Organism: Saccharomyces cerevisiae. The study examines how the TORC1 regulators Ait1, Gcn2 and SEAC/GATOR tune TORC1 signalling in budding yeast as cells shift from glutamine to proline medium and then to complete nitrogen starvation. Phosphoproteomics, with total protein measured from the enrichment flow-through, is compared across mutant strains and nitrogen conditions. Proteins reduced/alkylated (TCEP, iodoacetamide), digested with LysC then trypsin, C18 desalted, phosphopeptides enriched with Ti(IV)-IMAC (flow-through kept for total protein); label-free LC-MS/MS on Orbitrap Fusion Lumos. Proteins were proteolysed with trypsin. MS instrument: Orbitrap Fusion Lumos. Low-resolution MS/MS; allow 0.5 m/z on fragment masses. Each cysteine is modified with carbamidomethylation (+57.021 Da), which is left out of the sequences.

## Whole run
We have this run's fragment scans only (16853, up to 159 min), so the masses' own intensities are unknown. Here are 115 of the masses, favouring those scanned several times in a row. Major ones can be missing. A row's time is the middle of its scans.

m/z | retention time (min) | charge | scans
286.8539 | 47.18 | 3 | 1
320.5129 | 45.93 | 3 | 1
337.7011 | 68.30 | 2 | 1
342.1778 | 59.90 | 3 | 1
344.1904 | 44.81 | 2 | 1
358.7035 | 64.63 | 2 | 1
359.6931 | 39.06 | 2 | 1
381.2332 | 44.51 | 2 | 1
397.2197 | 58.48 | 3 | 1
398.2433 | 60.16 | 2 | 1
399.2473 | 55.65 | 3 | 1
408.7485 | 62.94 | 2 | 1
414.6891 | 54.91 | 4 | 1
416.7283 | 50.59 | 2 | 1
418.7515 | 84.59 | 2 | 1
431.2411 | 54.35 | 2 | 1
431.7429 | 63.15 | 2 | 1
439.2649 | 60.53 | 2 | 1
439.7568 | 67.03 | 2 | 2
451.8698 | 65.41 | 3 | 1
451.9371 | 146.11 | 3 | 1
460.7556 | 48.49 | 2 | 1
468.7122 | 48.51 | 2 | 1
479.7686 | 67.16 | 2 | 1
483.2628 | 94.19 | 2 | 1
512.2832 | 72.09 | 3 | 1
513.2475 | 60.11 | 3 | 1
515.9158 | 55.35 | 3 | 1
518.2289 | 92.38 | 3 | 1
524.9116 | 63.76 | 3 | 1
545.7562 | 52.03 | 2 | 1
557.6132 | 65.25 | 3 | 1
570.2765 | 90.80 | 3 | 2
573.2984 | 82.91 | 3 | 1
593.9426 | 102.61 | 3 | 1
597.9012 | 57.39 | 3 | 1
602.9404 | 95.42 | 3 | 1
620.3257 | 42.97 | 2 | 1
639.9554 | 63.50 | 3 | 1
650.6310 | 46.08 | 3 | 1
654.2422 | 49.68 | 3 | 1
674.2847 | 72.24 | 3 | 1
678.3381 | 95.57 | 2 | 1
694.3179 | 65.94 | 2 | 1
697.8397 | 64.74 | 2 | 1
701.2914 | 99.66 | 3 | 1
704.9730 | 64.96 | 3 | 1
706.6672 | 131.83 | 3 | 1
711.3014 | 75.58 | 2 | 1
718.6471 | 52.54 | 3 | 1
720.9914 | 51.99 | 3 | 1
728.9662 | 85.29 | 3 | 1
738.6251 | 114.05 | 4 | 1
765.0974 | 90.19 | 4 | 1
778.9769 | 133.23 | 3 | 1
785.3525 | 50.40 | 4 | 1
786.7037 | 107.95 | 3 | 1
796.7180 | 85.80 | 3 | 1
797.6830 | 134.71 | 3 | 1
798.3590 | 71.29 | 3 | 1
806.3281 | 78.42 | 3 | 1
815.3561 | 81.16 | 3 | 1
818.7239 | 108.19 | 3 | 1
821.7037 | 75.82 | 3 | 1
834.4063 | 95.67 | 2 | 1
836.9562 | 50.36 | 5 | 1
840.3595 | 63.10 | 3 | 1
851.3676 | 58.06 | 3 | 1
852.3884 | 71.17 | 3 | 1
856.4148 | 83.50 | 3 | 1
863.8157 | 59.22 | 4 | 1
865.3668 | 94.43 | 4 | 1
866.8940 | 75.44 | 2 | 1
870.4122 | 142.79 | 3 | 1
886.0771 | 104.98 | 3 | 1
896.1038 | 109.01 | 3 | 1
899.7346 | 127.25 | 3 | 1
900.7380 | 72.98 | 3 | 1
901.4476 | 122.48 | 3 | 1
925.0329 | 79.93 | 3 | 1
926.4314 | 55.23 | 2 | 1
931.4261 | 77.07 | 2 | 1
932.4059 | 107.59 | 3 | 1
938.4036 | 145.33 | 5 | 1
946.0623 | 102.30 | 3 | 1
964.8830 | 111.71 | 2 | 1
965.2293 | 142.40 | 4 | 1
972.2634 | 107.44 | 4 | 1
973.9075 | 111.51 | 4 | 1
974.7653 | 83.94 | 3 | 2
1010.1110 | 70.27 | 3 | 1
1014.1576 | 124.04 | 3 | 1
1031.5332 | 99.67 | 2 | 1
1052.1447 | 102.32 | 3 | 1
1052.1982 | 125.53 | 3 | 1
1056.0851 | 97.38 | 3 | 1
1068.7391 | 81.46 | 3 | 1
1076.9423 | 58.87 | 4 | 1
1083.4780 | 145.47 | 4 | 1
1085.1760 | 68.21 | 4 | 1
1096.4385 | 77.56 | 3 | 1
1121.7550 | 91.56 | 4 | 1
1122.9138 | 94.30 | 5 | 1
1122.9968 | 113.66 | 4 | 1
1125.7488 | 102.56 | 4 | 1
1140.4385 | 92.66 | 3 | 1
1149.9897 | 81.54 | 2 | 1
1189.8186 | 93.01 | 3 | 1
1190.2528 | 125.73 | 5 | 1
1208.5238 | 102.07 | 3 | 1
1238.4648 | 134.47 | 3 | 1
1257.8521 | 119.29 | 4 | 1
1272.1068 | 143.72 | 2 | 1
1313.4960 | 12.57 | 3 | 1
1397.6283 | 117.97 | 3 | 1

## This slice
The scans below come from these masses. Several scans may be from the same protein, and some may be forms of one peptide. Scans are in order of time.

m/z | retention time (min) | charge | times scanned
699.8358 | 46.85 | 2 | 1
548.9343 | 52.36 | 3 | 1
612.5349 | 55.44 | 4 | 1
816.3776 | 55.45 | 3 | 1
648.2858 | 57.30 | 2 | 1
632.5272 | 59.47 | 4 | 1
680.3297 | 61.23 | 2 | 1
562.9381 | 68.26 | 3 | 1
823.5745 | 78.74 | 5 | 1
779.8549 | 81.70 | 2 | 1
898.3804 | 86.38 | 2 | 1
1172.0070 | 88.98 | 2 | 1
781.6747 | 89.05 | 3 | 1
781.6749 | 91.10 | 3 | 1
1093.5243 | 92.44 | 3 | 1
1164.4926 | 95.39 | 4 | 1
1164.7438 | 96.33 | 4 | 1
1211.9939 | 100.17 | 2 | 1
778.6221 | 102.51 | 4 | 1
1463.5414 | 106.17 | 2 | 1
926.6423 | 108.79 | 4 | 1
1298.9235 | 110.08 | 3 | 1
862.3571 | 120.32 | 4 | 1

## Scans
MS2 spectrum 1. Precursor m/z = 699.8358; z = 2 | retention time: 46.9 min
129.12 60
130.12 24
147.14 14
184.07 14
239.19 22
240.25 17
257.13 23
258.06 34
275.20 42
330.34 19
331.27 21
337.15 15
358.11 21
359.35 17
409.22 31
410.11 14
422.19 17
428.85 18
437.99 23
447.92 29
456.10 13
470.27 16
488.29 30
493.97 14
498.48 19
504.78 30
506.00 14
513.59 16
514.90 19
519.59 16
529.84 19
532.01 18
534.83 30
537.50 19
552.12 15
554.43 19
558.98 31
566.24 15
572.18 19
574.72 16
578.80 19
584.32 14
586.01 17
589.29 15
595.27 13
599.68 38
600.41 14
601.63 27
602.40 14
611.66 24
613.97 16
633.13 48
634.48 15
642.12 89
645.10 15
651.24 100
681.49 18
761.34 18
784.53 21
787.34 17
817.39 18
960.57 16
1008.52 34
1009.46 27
Top candidate: EIS[Phospho]DIKKDDQK
Assignment confidence: 0.99
Source protein: RNA polymerase II degradation factor 1 (DEF1, P35732)
Assignments: 651.24 precursor-H3PO4^2+; 129.12 y1-H2O; 633.13 y5; 275.20 y2; 257.13 y2-H2O; 578.80 y9^2+; 761.34 y6; 147.14 y1

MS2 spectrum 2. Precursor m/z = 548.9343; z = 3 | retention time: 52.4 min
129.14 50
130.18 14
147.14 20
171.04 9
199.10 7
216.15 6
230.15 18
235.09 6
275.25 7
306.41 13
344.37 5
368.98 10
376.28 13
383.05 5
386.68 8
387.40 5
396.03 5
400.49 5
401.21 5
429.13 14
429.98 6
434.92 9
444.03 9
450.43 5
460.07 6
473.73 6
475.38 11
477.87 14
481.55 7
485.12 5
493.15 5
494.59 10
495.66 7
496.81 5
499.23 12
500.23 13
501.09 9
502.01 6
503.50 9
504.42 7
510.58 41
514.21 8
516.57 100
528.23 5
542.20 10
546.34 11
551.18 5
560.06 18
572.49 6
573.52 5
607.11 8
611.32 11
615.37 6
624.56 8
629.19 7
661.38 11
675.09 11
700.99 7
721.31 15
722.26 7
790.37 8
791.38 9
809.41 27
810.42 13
Top candidate: S[Phospho]ETELSKEDAVTKK
Assignment confidence: 0.70
Lower-ranked matches: SETELS[Phospho]KEDAVTKK, probability 0.20
Source protein: Nucleolar protein 13 (NOP13, P53883)
Assignments (first sequence): 516.57 precursor-H3PO4^3+; 129.14 y1-H2O; 147.14 y1; 560.06 y10^2+; 429.13 b4-H3PO4; 376.28 y3; 675.09 y12^2+; 661.38 y6; 475.38 y4; 546.34 y5; 503.50 y9^2+; 444.03 b8-H3PO4^2+; 790.37 y7; 624.56 y11^2+; 199.10 b2-H3PO4; 700.99 b13-H3PO4^2+; 275.25 y2

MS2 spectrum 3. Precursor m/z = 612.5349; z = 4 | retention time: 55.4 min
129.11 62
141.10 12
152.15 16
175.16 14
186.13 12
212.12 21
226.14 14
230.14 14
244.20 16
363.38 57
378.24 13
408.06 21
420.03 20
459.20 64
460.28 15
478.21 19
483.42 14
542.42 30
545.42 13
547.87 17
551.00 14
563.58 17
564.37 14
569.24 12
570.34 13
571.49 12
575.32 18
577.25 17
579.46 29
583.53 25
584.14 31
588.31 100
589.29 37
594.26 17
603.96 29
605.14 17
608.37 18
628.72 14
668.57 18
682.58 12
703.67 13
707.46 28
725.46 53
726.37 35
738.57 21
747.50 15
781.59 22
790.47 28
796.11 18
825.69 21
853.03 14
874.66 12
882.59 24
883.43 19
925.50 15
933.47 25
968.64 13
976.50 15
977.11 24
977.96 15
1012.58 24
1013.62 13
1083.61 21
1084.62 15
Top candidate: KTS[Phospho]VSTNAENDHASSLHEGNLR
Assignment confidence: 0.55
Lower-ranked matches: KT[Phospho]SVSTNAENDHASSLHEGNLR, probability 0.20; KTSVS[Phospho]TNAENDHASSLHEGNLR, probability 0.15; KTSVST[Phospho]NAENDHASSLHEGNLR, probability 0.05
Source protein: Increased rDNA silencing protein 4 (IRS4, P36115)
Assignments (first sequence): 459.20 y4; 363.38 y6^2+; 725.46 y6; 542.42 y10^2+ or b16-H3PO4^3+; 707.46 y6-H2O; 1012.58 y9; 882.59 y16^2+; 825.69 y15^2+; 1083.61 y10; 420.03 y7^2+; 478.21 b4-H2O; 668.57 y12^2+; 608.37 precursor-H2O^4+; 1084.62 y10 iso1; 460.28 y4 iso1; 925.50 y8; 976.50 y18^2+; 175.16 y1; 853.03 b16-H2O^2+; 230.14 b2 or y4^2+; 1013.62 y9 iso1; 570.34 y5-H2O

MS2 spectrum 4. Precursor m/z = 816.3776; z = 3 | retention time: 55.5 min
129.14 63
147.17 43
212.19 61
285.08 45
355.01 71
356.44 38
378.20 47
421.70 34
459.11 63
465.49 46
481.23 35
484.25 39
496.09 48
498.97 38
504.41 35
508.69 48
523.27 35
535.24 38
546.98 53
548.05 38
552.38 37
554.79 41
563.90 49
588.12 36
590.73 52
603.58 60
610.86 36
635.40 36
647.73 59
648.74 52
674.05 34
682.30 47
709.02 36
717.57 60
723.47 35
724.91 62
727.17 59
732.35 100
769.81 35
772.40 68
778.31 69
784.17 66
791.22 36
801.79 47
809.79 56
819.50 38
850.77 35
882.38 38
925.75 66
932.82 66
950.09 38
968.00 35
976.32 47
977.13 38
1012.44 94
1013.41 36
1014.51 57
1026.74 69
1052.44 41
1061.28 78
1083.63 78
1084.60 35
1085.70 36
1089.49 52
Top candidate: KTS[Phospho]VSTNAENDHASSLHEGNLR
Assignment confidence: 0.50
Lower-ranked matches: KT[Phospho]SVSTNAENDHASSLHEGNLR, probability 0.40; KTSVS[Phospho]TNAENDHASSLHEGNLR, probability 0.10
Source protein: Increased rDNA silencing protein 4 (IRS4, P36115)
Assignments (first sequence): 1012.44 y9; 1083.63 y10; 932.82 y17^2+; 784.17 precursor-H3PO4^3+; 459.11 y4; 496.09 b4; 976.32 y18^2+; 882.38 y16^2+; 588.12 y5; 610.86 y11^2+; 1013.41 y9 iso1; 1084.60 y10 iso1

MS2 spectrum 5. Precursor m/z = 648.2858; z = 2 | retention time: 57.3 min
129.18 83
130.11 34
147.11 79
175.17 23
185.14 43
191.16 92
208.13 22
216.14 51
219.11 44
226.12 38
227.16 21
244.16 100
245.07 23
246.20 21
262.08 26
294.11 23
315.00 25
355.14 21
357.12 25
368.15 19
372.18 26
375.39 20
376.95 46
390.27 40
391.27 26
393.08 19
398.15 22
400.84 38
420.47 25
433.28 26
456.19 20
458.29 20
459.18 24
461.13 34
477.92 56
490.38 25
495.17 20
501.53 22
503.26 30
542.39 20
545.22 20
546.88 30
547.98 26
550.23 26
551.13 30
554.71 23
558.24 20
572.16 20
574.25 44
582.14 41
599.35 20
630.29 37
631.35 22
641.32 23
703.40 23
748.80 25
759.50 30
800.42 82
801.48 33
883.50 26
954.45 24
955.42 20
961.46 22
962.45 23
Top candidate: NEAT[Phospho]PEAEQVK
Assignment confidence: 0.99
Source protein: Protein ZEO1 (ZEO1, Q08245)
Assignments: 244.16 b2; 129.18 y1-H2O; 800.42 y7; 147.11 y1; 477.92 y9-H3PO4^2+; 216.14 a2; 574.25 y5; 226.12 b2-H2O; 400.84 y7^2+; 801.48 y7 iso1; 503.26 y4; 883.50 y8-H3PO4; 315.00 b3; 954.45 y9-H3PO4; 703.40 y6; 398.15 b4-H3PO4; 246.20 y2; 495.17 b5-H3PO4; 542.39 y10-H3PO4^2+; 599.35 precursor-H3PO4^2+

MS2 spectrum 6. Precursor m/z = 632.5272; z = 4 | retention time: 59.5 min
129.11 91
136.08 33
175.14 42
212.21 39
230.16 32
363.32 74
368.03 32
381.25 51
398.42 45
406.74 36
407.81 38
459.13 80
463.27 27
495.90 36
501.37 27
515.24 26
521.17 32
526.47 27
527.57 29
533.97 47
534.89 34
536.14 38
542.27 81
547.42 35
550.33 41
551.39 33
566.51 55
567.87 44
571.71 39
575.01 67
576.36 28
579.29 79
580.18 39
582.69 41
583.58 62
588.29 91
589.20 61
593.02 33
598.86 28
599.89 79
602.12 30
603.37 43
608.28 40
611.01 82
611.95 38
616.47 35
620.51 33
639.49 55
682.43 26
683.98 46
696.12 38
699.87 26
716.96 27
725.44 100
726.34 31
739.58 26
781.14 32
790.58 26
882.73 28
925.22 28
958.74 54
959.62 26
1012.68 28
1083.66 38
Top candidate: KTS[Phospho]VS[Phospho]TNAENDHASSLHEGNLR
Assignment confidence: 0.35
Lower-ranked matches: KTS[Phospho]VST[Phospho]NAENDHASSLHEGNLR, probability 0.25; KTSVS[Phospho]T[Phospho]NAENDHASSLHEGNLR, probability 0.20; KT[Phospho]SVS[Phospho]TNAENDHASSLHEGNLR, probability 0.05
Source protein: Increased rDNA silencing protein 4 (IRS4, P36115)
Assignments (first sequence): 725.44 y6 or y13^2+; 588.29 y5; 611.01 y11^2+; 459.13 y4; 175.14 y1; 608.28 precursor-H3PO4^4+; 1083.66 y10; 407.81 y11^3+; 230.16 b2; 882.73 y16^2+; 1012.68 y9; 925.22 y8; 463.27 y8^2+

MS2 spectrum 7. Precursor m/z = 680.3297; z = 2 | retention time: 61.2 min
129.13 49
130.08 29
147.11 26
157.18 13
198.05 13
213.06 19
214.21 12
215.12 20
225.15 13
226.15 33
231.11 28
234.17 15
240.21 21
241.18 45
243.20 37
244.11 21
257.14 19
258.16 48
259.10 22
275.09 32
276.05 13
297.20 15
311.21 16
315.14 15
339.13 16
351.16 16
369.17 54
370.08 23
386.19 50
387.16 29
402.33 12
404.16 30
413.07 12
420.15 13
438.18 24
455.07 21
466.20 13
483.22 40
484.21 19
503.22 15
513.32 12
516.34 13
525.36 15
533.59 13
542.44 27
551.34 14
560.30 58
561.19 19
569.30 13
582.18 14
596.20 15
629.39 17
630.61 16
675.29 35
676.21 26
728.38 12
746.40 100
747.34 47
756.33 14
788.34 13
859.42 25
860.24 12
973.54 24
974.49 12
Top candidate: EEQNIADGVEQK
Assignment confidence: 0.99
Source protein: Protein ZEO1 (ZEO1, Q08245)
Assignments: 746.40 y7; 560.30 y5; 369.17 b3-H2O; 386.19 y3-H2O; 129.13 y1-H2O; 258.16 y2-NH3; 747.34 y7 iso1; 483.22 b4-H2O; 675.29 y6; 275.09 y2; 404.16 y3; 231.11 a2; 147.11 y1; 859.42 y8; 973.54 y9; 259.10 b2; 257.14 y2-H2O; 561.19 y5 iso1; 596.20 b5-H2O; 503.22 y4; 551.34 y10^2+; 974.49 y9 iso1; 860.24 y8 iso1; 728.38 y7-H2O

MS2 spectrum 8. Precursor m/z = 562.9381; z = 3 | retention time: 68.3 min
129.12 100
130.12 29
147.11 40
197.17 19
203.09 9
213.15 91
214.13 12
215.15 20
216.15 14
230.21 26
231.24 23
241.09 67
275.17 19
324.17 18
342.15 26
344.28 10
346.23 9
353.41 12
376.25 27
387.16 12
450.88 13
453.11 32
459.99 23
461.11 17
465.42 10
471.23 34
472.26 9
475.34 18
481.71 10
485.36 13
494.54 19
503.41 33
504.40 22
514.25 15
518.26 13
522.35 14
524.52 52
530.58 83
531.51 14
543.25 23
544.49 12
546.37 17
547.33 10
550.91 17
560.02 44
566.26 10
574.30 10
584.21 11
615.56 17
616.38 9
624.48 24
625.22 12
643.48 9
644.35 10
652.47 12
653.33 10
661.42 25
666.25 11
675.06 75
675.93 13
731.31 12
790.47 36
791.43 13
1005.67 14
Top candidate: [Acetyl]-S[Phospho]ETELSKEDAVTKK
Assignment confidence: 0.95
Source protein: Nucleolar protein 13 (NOP13, P53883)
Assignments: 129.12 y1-H2O; 530.58 precursor-H3PO4^3+; 675.06 y12^2+; 241.09 b2-H3PO4; 560.02 y10^2+; 147.11 y1; 790.47 y7; 471.23 b4-H3PO4; 503.41 y9^2+; 376.25 y3; 342.15 b3-H3PO4; 661.42 y6; 624.48 y11^2+; 459.99 y8^2+; 275.17 y2; 475.34 y4; 546.37 y5; 1005.67 y9; 522.35 b9-H3PO4^2+; 791.43 y7 iso1; 584.21 b5-H3PO4; 644.35 y6-NH3; 472.26 b4-H3PO4 iso1

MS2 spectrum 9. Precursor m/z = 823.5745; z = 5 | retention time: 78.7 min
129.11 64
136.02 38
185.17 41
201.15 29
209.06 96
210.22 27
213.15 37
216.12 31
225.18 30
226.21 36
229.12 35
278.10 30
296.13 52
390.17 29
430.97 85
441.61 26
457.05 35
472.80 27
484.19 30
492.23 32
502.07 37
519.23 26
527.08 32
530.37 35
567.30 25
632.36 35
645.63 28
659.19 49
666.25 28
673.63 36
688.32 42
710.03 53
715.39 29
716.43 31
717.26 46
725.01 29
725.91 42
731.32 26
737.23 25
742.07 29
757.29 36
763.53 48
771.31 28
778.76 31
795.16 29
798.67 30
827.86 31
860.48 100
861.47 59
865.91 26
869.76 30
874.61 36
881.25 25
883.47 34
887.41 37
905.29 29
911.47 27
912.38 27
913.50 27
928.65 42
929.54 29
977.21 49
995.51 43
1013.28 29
Top candidate: AHSPQTDLKDDHDESTPDPQSKS[Phospho]PNGSTSIPMIENEK isolated at M+1
Assignment confidence: 0.35
Lower-ranked matches: AHSPQTDLKDDHDESTPDPQSKSPNGS[Phospho]TSIPMIENEK isolated at M+1, probability 0.15; AHSPQTDLKDDHDESTPDPQSKSPNGSTS[Phospho]IPMIENEK isolated at M+1, probability 0.15; AHSPQTDLKDDHDESTPDPQS[Phospho]KSPNGSTSIPMIENEK isolated at M+1, probability 0.10
Source protein: Nucleoporin NUP100/NSP100 (NUP100, Q02629), if the peptide is right
Assignments (first sequence): 860.48 y7; 209.06 b2; 129.11 y1-H2O; 861.47 y7 iso1; 296.13 b3; 763.53 y6; 995.51 b18^2+; 632.36 y5; 278.10 b3-H2O; 390.17 y3; 519.23 y4; 731.32 b13^2+; 737.23 b7

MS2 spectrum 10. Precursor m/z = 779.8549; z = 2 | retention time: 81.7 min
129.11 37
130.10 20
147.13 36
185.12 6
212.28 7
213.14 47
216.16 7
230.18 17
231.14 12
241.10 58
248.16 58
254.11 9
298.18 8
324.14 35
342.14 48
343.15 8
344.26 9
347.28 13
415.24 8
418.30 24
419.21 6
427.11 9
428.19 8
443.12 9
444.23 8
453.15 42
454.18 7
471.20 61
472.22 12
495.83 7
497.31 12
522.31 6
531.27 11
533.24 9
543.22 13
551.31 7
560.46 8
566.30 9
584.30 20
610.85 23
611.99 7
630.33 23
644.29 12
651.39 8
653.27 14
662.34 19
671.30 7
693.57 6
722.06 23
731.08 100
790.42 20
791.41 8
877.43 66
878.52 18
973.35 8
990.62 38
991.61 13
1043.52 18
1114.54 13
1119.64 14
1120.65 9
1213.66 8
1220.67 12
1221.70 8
Compared with scan 8, the neutral mass is about 128.10 Da lighter. Shared peaks include that scan's y1. Shifted by that mass: that scan's y3 to 248.16 (y2 here), y4 to 347.28 (y3 here), y5 to 418.30 (y4 here), y6 to 533.24 (y5 here), y7 to 662.34 (y6 here).
Top candidate: [Acetyl]-S[Phospho]ETELSKEDAVTK
Assignment confidence: 0.99
Source protein: Nucleolar protein 13 (NOP13, P53883)
Assignments: 731.08 precursor-H3PO4^2+; 877.43 y8; 471.20 b4-H3PO4; 241.10 b2-H3PO4; 248.16 y2; 342.14 b3-H3PO4; 990.62 y9; 129.11 y1-H2O; 147.13 y1; 418.30 y4; 610.85 y11^2+; 584.30 b5-H3PO4; 790.42 y7; 662.34 y6; 1043.52 b9-H3PO4; 878.52 y8 iso1; 230.18 y2-H2O; 1119.64 y10; 1114.54 b10-H3PO4; 347.28 y3; 991.61 y9 iso1; 472.22 b4-H3PO4 iso1; 1220.67 y11; 1120.65 y10 iso1; 533.24 y5; 791.41 y7 iso1; 560.46 y10^2+; 1213.66 b11-H3PO4; 1221.70 y11 iso1; 495.83 y9^2+; 671.30 b6-H3PO4; 522.31 b9-H3PO4^2+; 419.21 y4 iso1

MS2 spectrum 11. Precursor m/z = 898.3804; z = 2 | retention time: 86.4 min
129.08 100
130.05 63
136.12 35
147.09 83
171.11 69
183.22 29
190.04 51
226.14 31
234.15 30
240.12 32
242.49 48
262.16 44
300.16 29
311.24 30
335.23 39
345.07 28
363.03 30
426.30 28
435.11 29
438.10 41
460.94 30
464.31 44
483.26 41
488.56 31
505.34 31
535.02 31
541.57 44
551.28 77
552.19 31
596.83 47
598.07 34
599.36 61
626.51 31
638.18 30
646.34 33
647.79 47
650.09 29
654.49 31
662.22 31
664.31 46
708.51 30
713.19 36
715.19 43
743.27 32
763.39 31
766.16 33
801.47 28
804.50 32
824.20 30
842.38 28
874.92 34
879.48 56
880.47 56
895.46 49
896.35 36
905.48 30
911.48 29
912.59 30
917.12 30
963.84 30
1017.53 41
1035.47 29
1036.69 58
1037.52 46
Top candidate: S[Phospho]NDSNYGVTNISTTDK
Assignment confidence: 0.50
Lower-ranked matches: SNDS[Phospho]NYGVTNISTTDK, probability 0.45
Source protein: Regulator of Ty1 transposition protein 103 (RTT103, Q05543)
Assignments (first sequence): 129.08 y1-H2O; 147.09 y1; 551.28 y5; 879.48 y8; 664.31 y6; 464.31 y4; 262.16 y2; 136.12 Imm-Y; 552.19 y5 iso1; 363.03 y3; 1035.47 y10

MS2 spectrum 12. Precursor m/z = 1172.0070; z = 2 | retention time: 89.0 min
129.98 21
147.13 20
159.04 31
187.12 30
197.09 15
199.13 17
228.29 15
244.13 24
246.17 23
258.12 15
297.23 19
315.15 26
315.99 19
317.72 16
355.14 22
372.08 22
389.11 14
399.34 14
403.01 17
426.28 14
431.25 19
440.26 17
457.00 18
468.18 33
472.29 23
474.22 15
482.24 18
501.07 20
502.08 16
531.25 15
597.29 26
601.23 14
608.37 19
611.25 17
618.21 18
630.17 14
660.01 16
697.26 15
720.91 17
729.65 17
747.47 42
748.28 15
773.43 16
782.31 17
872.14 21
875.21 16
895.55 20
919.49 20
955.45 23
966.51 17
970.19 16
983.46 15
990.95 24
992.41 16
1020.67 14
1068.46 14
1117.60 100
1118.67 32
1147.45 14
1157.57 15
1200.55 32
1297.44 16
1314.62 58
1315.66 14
Top candidate: DAQGEESTINT[Phospho]PTGDESGEVVK
Assignment confidence: 0.80
Lower-ranked matches: DAQGEES[Phospho]TINTPTGDESGEVVK, probability 0.10; DAQGEEST[Phospho]INTPTGDESGEVVK, probability 0.10
Source protein: Nucleolar protein 13 (NOP13, P53883)
Assignments (first sequence): 1117.60 y11; 1314.62 y13-H3PO4; 747.47 y7; 1200.55 y12-H3PO4; 1118.67 y11 iso1; 159.04 a2; 187.12 b2; 315.15 b3; 246.17 y2; 372.08 b4; 355.14 b4-NH3; 919.49 y9; 501.07 b5; 147.13 y1; 297.23 b3-H2O; 531.25 y5; 474.22 y4; 748.28 y7 iso1; 228.29 y2-H2O; 630.17 b6; 1315.66 y13-H3PO4 iso1

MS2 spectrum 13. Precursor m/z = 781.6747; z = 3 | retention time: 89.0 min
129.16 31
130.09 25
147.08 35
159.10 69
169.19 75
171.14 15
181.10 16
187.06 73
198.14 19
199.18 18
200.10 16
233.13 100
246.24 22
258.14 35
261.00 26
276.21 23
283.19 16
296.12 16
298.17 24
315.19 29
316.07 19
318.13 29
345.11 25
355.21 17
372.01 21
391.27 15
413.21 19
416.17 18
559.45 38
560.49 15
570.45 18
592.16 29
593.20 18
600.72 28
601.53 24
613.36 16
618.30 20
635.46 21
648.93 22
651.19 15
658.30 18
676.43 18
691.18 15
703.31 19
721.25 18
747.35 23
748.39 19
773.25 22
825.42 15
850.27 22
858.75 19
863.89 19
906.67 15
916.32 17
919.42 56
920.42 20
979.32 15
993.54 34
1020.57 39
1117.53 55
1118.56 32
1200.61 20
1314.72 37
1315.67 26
Top candidate: DAQGEES[Phospho]TINTPTGDESGEVVK
Assignment confidence: 0.45
Lower-ranked matches: DAQGEESTINT[Phospho]PTGDESGEVVK, probability 0.35; DAQGEEST[Phospho]INTPTGDESGEVVK, probability 0.15
Source protein: Nucleolar protein 13 (NOP13, P53883)
Assignments (first sequence): 187.06 b2; 159.10 a2; 919.42 y9; 1117.53 y11; 1020.57 y10; 559.45 y11^2+; 147.08 y1; 1118.56 y11 iso1; 129.16 y1-H2O; 315.19 b3; 345.11 y3; 298.17 b3-NH3; 747.35 y7; 246.24 y2; 372.01 b4; 618.30 y6; 1200.61 y12-H2O; 920.42 y9 iso1; 355.21 b4-NH3; 613.36 b12-H3PO4^2+

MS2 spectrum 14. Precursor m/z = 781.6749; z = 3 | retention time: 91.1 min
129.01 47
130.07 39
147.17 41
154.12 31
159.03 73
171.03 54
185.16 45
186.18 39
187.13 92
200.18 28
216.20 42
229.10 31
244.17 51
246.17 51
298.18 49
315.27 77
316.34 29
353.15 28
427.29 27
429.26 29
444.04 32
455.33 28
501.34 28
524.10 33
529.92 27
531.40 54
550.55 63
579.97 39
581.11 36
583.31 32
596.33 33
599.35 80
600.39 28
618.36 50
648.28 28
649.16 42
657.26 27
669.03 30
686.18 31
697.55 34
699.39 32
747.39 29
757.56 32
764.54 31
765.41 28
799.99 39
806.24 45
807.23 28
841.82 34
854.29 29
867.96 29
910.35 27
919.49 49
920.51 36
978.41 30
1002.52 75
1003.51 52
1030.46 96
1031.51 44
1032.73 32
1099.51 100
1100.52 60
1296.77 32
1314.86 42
Top candidate: DAQGEESTINTPT[Phospho]GDESGEVVK
Assignment confidence: 0.65
Lower-ranked matches: DAQGEESTINT[Phospho]PTGDESGEVVK, probability 0.15; DAQGEES[Phospho]TINTPTGDESGEVVK, probability 0.10; DAQGEEST[Phospho]INTPTGDESGEVVK, probability 0.05
Source protein: Nucleolar protein 13 (NOP13, P53883)
Assignments (first sequence): 187.13 b2; 599.35 y11^2+; 315.27 b3; 1002.52 y10-H3PO4; 159.03 a2; 1100.52 y10; 531.40 y5; 1003.51 y10-H3PO4 iso1; 246.17 y2; 618.36 y6; 919.49 y9; 147.17 y1; 920.51 y9 iso1; 854.29 b16-H2O^2+; 747.39 y7; 501.34 b5

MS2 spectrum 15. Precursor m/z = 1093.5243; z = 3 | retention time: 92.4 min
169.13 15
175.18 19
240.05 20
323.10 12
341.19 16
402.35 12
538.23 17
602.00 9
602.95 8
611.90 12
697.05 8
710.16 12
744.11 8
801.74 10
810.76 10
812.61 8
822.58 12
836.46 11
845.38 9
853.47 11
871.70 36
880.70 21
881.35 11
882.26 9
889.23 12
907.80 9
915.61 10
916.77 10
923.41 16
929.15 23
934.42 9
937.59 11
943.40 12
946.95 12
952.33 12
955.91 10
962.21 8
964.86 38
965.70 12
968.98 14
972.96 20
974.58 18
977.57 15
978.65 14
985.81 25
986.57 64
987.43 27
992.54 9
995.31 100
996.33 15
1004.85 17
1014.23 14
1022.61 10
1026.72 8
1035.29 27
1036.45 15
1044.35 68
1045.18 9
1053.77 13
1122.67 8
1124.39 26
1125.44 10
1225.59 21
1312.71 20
Top candidate: TSNNNNVTAVPAATPANTNNSTSNANTVFSER
Assignment confidence: 0.90
Source protein: SWI/SNF chromatin-remodeling complex subunit SWI1 (SWI1, P09547)
Assignments: 1124.39 y10; 1225.59 y11; 1312.71 y12 or b27-H2O^2+; 175.18 y1; 538.23 y4; 923.41 y8; 1125.44 y10 iso1; 845.38 b8

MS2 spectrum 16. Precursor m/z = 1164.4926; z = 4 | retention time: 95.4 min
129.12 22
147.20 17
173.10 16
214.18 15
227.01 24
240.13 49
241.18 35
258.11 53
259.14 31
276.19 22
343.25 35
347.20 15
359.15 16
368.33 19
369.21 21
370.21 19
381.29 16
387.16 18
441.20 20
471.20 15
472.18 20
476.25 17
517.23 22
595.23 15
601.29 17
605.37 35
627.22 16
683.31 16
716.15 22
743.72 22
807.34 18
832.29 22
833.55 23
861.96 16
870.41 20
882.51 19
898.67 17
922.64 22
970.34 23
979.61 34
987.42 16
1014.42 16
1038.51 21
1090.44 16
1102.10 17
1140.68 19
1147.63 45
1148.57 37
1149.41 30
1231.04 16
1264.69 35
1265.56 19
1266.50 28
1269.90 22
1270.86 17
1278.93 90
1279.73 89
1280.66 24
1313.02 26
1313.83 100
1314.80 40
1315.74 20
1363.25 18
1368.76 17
Top candidate: VNEQETSAQEQEEETAEPS[Phospho]EENEDRVPEVDGEEVQEEAEK
Assignment confidence: 0.80
Lower-ranked matches: VNEQETSAQEQEEET[Phospho]AEPSEENEDRVPEVDGEEVQEEAEK, probability 0.05
Source protein: RNA polymerase II degradation factor 1 (DEF1, P35732)
Assignments (first sequence): 1313.83 y22^2+; 1147.63 y10; 1148.57 y10 iso1; 605.37 y5; 343.25 b3; 1264.69 y22-H3PO4^2+; 979.61 y17^2+; 1266.50 y32^3+; 276.19 y2; 476.25 y4; 147.20 y1; 683.31 b6-H2O; 1090.44 y9; 987.42 b9; 471.20 b4; 347.20 y3; 214.18 b2

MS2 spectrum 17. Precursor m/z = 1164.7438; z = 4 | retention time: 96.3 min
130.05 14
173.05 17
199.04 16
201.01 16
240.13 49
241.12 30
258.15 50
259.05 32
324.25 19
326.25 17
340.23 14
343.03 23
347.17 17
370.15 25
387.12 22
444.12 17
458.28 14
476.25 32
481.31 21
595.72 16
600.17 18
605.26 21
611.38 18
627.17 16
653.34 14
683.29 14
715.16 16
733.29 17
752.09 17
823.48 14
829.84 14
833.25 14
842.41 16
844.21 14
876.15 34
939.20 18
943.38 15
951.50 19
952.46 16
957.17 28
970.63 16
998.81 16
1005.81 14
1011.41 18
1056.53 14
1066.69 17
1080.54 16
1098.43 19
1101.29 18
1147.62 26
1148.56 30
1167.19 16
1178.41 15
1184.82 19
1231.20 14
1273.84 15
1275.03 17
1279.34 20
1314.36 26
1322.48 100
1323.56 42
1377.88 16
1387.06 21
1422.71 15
Top candidate: VNEQETSAQEQEEET[Phospho]AEPSEENEDRVPEVDGEEVQEEAEK isolated at M+1
Assignment confidence: 0.30
Lower-ranked matches: VNEQETS[Phospho]AQEQEEETAEPSEENEDRVPEVDGEEVQEEAEK isolated at M+1, probability 0.30; VNEQET[Phospho]SAQEQEEETAEPSEENEDRVPEVDGEEVQEEAEK isolated at M+1, probability 0.20; VNEQETSAQEQEEETAEPS[Phospho]EENEDRVPEVDGEEVQEEAEK isolated at M+1, probability 0.05
Source protein: RNA polymerase II degradation factor 1 (DEF1, P35732)
Assignments (first sequence): 1322.48 y23^2+; 258.15 y2-H2O; 476.25 y4; 1147.62 y10; 343.03 b3; 605.26 y5; 1387.06 y24^2+; 481.31 y8^2+; 1098.43 b10-H2O; 1101.29 y19^2+; 600.17 b5; 347.17 y3; 733.29 y6; 842.41 b8-NH3; 943.38 y8-H2O; 1273.84 y22^2+; 130.05 y1-NH3; 683.29 b6-H2O; 458.28 y4-H2O

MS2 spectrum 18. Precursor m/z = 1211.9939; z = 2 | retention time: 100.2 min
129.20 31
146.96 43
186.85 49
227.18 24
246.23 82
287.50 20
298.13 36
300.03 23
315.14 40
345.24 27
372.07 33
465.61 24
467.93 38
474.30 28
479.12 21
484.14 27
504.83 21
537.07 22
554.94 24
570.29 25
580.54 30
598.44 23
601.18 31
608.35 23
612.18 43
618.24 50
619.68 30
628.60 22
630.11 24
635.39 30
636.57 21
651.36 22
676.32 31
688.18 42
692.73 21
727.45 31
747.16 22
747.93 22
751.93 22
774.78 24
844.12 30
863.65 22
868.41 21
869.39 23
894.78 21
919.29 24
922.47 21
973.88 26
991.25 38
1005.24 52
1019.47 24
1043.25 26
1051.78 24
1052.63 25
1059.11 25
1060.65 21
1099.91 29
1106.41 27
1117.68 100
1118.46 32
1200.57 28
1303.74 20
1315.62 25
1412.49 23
Top candidate: DAQGEEST[Phospho]INT[Phospho]PTGDESGEVVK
Assignment confidence: 0.45
Lower-ranked matches: DAQGEES[Phospho]TINT[Phospho]PTGDESGEVVK, probability 0.40; DAQGEES[Phospho]T[Phospho]INTPTGDESGEVVK, probability 0.10
Source protein: Nucleolar protein 13 (NOP13, P53883)
Assignments (first sequence): 1117.68 y11; 246.23 y2; 618.24 y6; 186.85 b2; 146.96 y1; 612.18 b6-H2O; 315.14 b3; 298.13 b3-NH3; 372.07 b4; 129.20 y1-H2O; 1200.57 y12-H3PO4; 474.30 y4; 484.14 b5-NH3; 345.24 y3; 630.11 b6; 919.29 y9; 1412.49 y13; 747.16 y7

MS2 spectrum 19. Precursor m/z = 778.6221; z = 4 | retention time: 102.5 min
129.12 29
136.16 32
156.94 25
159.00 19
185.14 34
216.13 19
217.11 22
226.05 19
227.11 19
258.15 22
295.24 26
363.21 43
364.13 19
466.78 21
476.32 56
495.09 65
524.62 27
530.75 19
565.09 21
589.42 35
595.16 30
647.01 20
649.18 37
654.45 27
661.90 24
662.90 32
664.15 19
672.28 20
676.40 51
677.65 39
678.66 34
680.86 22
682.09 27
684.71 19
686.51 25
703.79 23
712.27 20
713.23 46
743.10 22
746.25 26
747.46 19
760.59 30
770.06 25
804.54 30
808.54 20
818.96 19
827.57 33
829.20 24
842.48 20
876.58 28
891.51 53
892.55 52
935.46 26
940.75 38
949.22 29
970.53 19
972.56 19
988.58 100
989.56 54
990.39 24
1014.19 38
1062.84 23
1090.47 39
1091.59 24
Top candidate: KEEELIERDS[Phospho]LVDDENEPSQSLISTR
Assignment confidence: 0.99
Source protein: Condensin complex subunit 2 (BRN1, P38170)
Assignments: 988.58 y9; 495.09 y9^2+; 476.32 y4; 989.56 y9 iso1; 891.51 y8; 676.40 y6; 363.21 y3; 940.75 b15^2+; 589.42 y5; 827.57 b14-H3PO4^2+; 662.90 b11-H3PO4^2+; 804.54 y7; 949.22 b16-H3PO4^2+; 876.58 b14^2+; 295.24 y5^2+; 770.06 b13-H3PO4^2+ or b19^3+; 258.15 b2; 680.86 y12^2+; 818.96 b13^2+; 970.53 y9-H2O

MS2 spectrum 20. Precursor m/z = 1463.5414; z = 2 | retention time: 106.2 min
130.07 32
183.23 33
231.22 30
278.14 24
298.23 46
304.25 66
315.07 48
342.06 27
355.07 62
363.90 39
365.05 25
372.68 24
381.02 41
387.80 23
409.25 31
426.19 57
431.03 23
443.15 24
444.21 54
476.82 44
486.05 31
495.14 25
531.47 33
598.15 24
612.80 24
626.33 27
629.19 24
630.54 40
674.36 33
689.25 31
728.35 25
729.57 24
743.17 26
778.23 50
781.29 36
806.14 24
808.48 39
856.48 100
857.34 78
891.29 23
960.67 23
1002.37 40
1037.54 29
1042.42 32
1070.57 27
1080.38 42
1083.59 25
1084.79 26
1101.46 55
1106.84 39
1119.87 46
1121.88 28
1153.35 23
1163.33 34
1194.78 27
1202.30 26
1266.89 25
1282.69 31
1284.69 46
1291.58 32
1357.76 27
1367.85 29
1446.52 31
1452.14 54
Top candidate: EENAEEDDES[Phospho]EWS[Phospho]DDEPEVVREK isolated at M+1
Assignment confidence: 0.80
Source protein: Ribosome-associated complex subunit SSZ1 (SSZ1, P38788), if the peptide is right
Assignments: 856.48 y7; 355.07 b3-H2O; 426.19 b4-H2O; 444.21 b4; 1284.69 y11-H3PO4; 630.54 y5; 531.47 y4; 231.22 a2; 1083.59 y9-NH3

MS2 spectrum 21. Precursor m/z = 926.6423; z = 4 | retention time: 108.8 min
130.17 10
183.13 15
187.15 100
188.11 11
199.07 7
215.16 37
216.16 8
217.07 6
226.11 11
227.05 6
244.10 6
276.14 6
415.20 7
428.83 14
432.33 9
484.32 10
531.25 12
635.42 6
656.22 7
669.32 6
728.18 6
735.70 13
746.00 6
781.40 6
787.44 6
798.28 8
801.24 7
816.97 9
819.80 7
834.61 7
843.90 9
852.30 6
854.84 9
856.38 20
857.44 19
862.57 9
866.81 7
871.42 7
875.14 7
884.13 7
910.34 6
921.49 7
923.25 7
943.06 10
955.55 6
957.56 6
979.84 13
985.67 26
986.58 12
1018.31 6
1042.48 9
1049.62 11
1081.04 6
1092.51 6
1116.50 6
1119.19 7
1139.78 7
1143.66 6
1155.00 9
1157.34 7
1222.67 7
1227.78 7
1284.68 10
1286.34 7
Top candidate: TLEPIPKEENAEEDDES[Phospho]EWS[Phospho]DDEPEVVREK
Assignment confidence: 0.90
Source protein: Ribosome-associated complex subunit SSZ1 (SSZ1, P38788)
Assignments: 187.15 a2; 215.16 b2; 985.67 y8; 856.38 y7 or b15^2+; 428.83 y7^2+; 531.25 y4; 986.58 y8 iso1; 130.17 y1-NH3; 1284.68 y11-H3PO4; 432.33 y3; 798.28 b14^2+; 415.20 y3-NH3; 1222.67 b11; 276.14 y2

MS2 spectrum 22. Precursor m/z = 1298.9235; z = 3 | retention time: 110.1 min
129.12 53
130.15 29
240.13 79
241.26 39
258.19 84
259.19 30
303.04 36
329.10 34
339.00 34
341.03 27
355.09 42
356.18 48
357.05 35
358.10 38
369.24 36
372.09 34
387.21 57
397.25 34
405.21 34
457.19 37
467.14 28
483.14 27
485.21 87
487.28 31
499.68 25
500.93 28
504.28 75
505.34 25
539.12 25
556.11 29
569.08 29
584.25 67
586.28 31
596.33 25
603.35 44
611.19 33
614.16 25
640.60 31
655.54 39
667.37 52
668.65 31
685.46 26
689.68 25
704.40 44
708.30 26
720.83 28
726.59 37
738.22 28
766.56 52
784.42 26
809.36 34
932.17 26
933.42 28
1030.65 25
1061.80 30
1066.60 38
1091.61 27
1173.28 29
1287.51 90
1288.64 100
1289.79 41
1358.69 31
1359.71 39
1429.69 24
Top candidate: EQVKEEEQT[Phospho]AEELEQEQDNVAAPEEEVTVVEEK
Assignment confidence: 0.90
Source protein: RNA polymerase II degradation factor 1 (DEF1, P35732)
Assignments: 1287.51 y11; 485.21 b4; 258.19 b2; 240.13 b2-H2O; 504.28 y4; 129.12 y1-H2O; 704.40 y6; 603.35 y5; 405.21 y3; 329.10 a3; 1358.69 y12; 467.14 y8^2+ or b4-H2O; 500.93 b8^2+; 596.33 b5-H2O; 505.34 y4 iso1; 1429.69 y13

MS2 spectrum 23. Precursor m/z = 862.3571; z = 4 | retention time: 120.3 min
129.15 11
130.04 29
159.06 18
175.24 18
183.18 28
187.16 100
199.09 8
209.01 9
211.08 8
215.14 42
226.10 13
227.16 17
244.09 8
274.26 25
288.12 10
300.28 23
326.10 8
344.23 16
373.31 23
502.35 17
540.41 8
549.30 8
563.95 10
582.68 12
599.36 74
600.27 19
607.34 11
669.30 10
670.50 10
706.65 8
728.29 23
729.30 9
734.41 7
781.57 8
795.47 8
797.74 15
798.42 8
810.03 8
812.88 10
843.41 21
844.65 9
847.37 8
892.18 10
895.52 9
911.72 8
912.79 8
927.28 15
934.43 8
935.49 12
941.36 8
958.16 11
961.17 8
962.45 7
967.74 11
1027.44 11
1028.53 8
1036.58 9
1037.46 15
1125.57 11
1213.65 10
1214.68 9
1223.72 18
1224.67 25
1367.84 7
Compared with scan 21, this peptide measures about 257.14 Da lighter. Shared peaks include scan 21's b2 and b14^2+. Moved by the same mass, divided by the ion's charge: scan 21's y3 to 175.24 (y1 here), y4 to 274.26 (y2 here), y7^2+ to 300.28 (y5^2+ here), y8 to 728.29 (y6 here).
Top candidate: TLEPIPKEENAEEDDES[Phospho]EWS[Phospho]DDEPEVVR
Assignment confidence: 0.99
Source protein: Ribosome-associated complex subunit SSZ1 (SSZ1, P38788)
Assignments: 187.16 a2; 599.36 y5; 215.14 b2; 274.26 y2; 373.31 y3; 300.28 y5^2+; 728.29 y6; 843.41 y7; 600.27 y5 iso1; 159.06 Imm-W; 175.24 y1; 502.35 y4; 344.23 b3; 1037.46 b9; 1125.57 y9; 1027.44 y9-H3PO4; 607.34 y10-H3PO4^2+; 1213.65 y10-H3PO4; 1214.68 y10-H3PO4 iso1; 729.30 y6 iso1; 1028.53 y9-H3PO4 iso1; 941.36 y8-NH3; 798.42 b14^2+

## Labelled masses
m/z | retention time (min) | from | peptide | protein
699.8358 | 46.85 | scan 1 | EIS[Phospho]DIKKDDQK | DEF1
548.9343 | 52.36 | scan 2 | S[Phospho]ETELSKEDAVTKK (site uncertain) | NOP13
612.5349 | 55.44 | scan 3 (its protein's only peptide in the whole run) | KTS[Phospho]VSTNAENDHASSLHEGNLR (site uncertain) | IRS4 (rests on one peptide)
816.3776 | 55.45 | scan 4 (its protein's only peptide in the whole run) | KTS[Phospho]VSTNAENDHASSLHEGNLR (site uncertain) | IRS4 (rests on one peptide)
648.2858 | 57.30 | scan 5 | NEAT[Phospho]PEAEQVK | ZEO1
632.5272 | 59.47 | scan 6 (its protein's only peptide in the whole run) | KTS[Phospho]VS[Phospho]TNAENDHASSLHEGNLR (site uncertain) | IRS4 (rests on one peptide)
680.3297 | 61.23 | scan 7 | EEQNIADGVEQK | ZEO1
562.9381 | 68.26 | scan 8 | [Acetyl]-S[Phospho]ETELSKEDAVTKK | NOP13
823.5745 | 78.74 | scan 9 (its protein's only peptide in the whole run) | AHSPQTDLKDDHDESTPDPQSKS[Phospho]PNGSTSIPMIENEK isolated at M+1 (only a guess) | NUP100, if the peptide is right (rests on one peptide)
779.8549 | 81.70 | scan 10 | [Acetyl]-S[Phospho]ETELSKEDAVTK | NOP13
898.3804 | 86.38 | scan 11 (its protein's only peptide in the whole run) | S[Phospho]NDSNYGVTNISTTDK (site uncertain) | RTT103 (rests on one peptide)
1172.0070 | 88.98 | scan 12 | DAQGEESTINT[Phospho]PTGDESGEVVK (site uncertain) | NOP13
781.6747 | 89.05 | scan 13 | DAQGEES[Phospho]TINTPTGDESGEVVK (site uncertain) | NOP13
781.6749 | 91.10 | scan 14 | DAQGEESTINTPT[Phospho]GDESGEVVK (site uncertain) | NOP13
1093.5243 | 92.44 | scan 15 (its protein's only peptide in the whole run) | TSNNNNVTAVPAATPANTNNSTSNANTVFSER | SWI1 (rests on one peptide)
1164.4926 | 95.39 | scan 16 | VNEQETSAQEQEEETAEPS[Phospho]EENEDRVPEVDGEEVQEEAEK (site uncertain) | DEF1
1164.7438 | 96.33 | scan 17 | VNEQETSAQEQEEET[Phospho]AEPSEENEDRVPEVDGEEVQEEAEK isolated at M+1 (site uncertain) | DEF1
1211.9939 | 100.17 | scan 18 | DAQGEEST[Phospho]INT[Phospho]PTGDESGEVVK (site uncertain) | NOP13
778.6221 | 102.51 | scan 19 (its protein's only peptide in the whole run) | KEEELIERDS[Phospho]LVDDENEPSQSLISTR | BRN1 (rests on one peptide)
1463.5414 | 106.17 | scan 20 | EENAEEDDES[Phospho]EWS[Phospho]DDEPEVVREK isolated at M+1 (uncertain) | SSZ1, if the peptide is right
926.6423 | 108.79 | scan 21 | TLEPIPKEENAEEDDES[Phospho]EWS[Phospho]DDEPEVVREK | SSZ1
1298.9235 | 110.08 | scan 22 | EQVKEEEQT[Phospho]AEELEQEQDNVAAPEEEVTVVEEK | DEF1
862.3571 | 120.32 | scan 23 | TLEPIPKEENAEEDDES[Phospho]EWS[Phospho]DDEPEVVR | SSZ1

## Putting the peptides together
- Scans 1, 16, 17 and 22: 3 peptides of RNA polymerase II degradation factor 1 (DEF1, P35732). These scans cover residues 271-281, 289-328 and 330-362 of its 738 residues.
- Scans 2, 8, 10, 12, 13, 14 and 18: 3 peptides of Nucleolar protein 13 (NOP13, P53883). These scans cover residues 2-15 and 95-116 of its 403 residues.
- Scans 5 and 7: 2 peptides of Protein ZEO1 (ZEO1, Q08245). These scans cover residues 46-56 and 58-69 of its 113 residues.
- Scans 21 and 23: 2 peptides of Ribosome-associated complex subunit SSZ1 (SSZ1, P38788). These scans cover residues 461-490 of its 538 residues. Scan 20 may belong here too.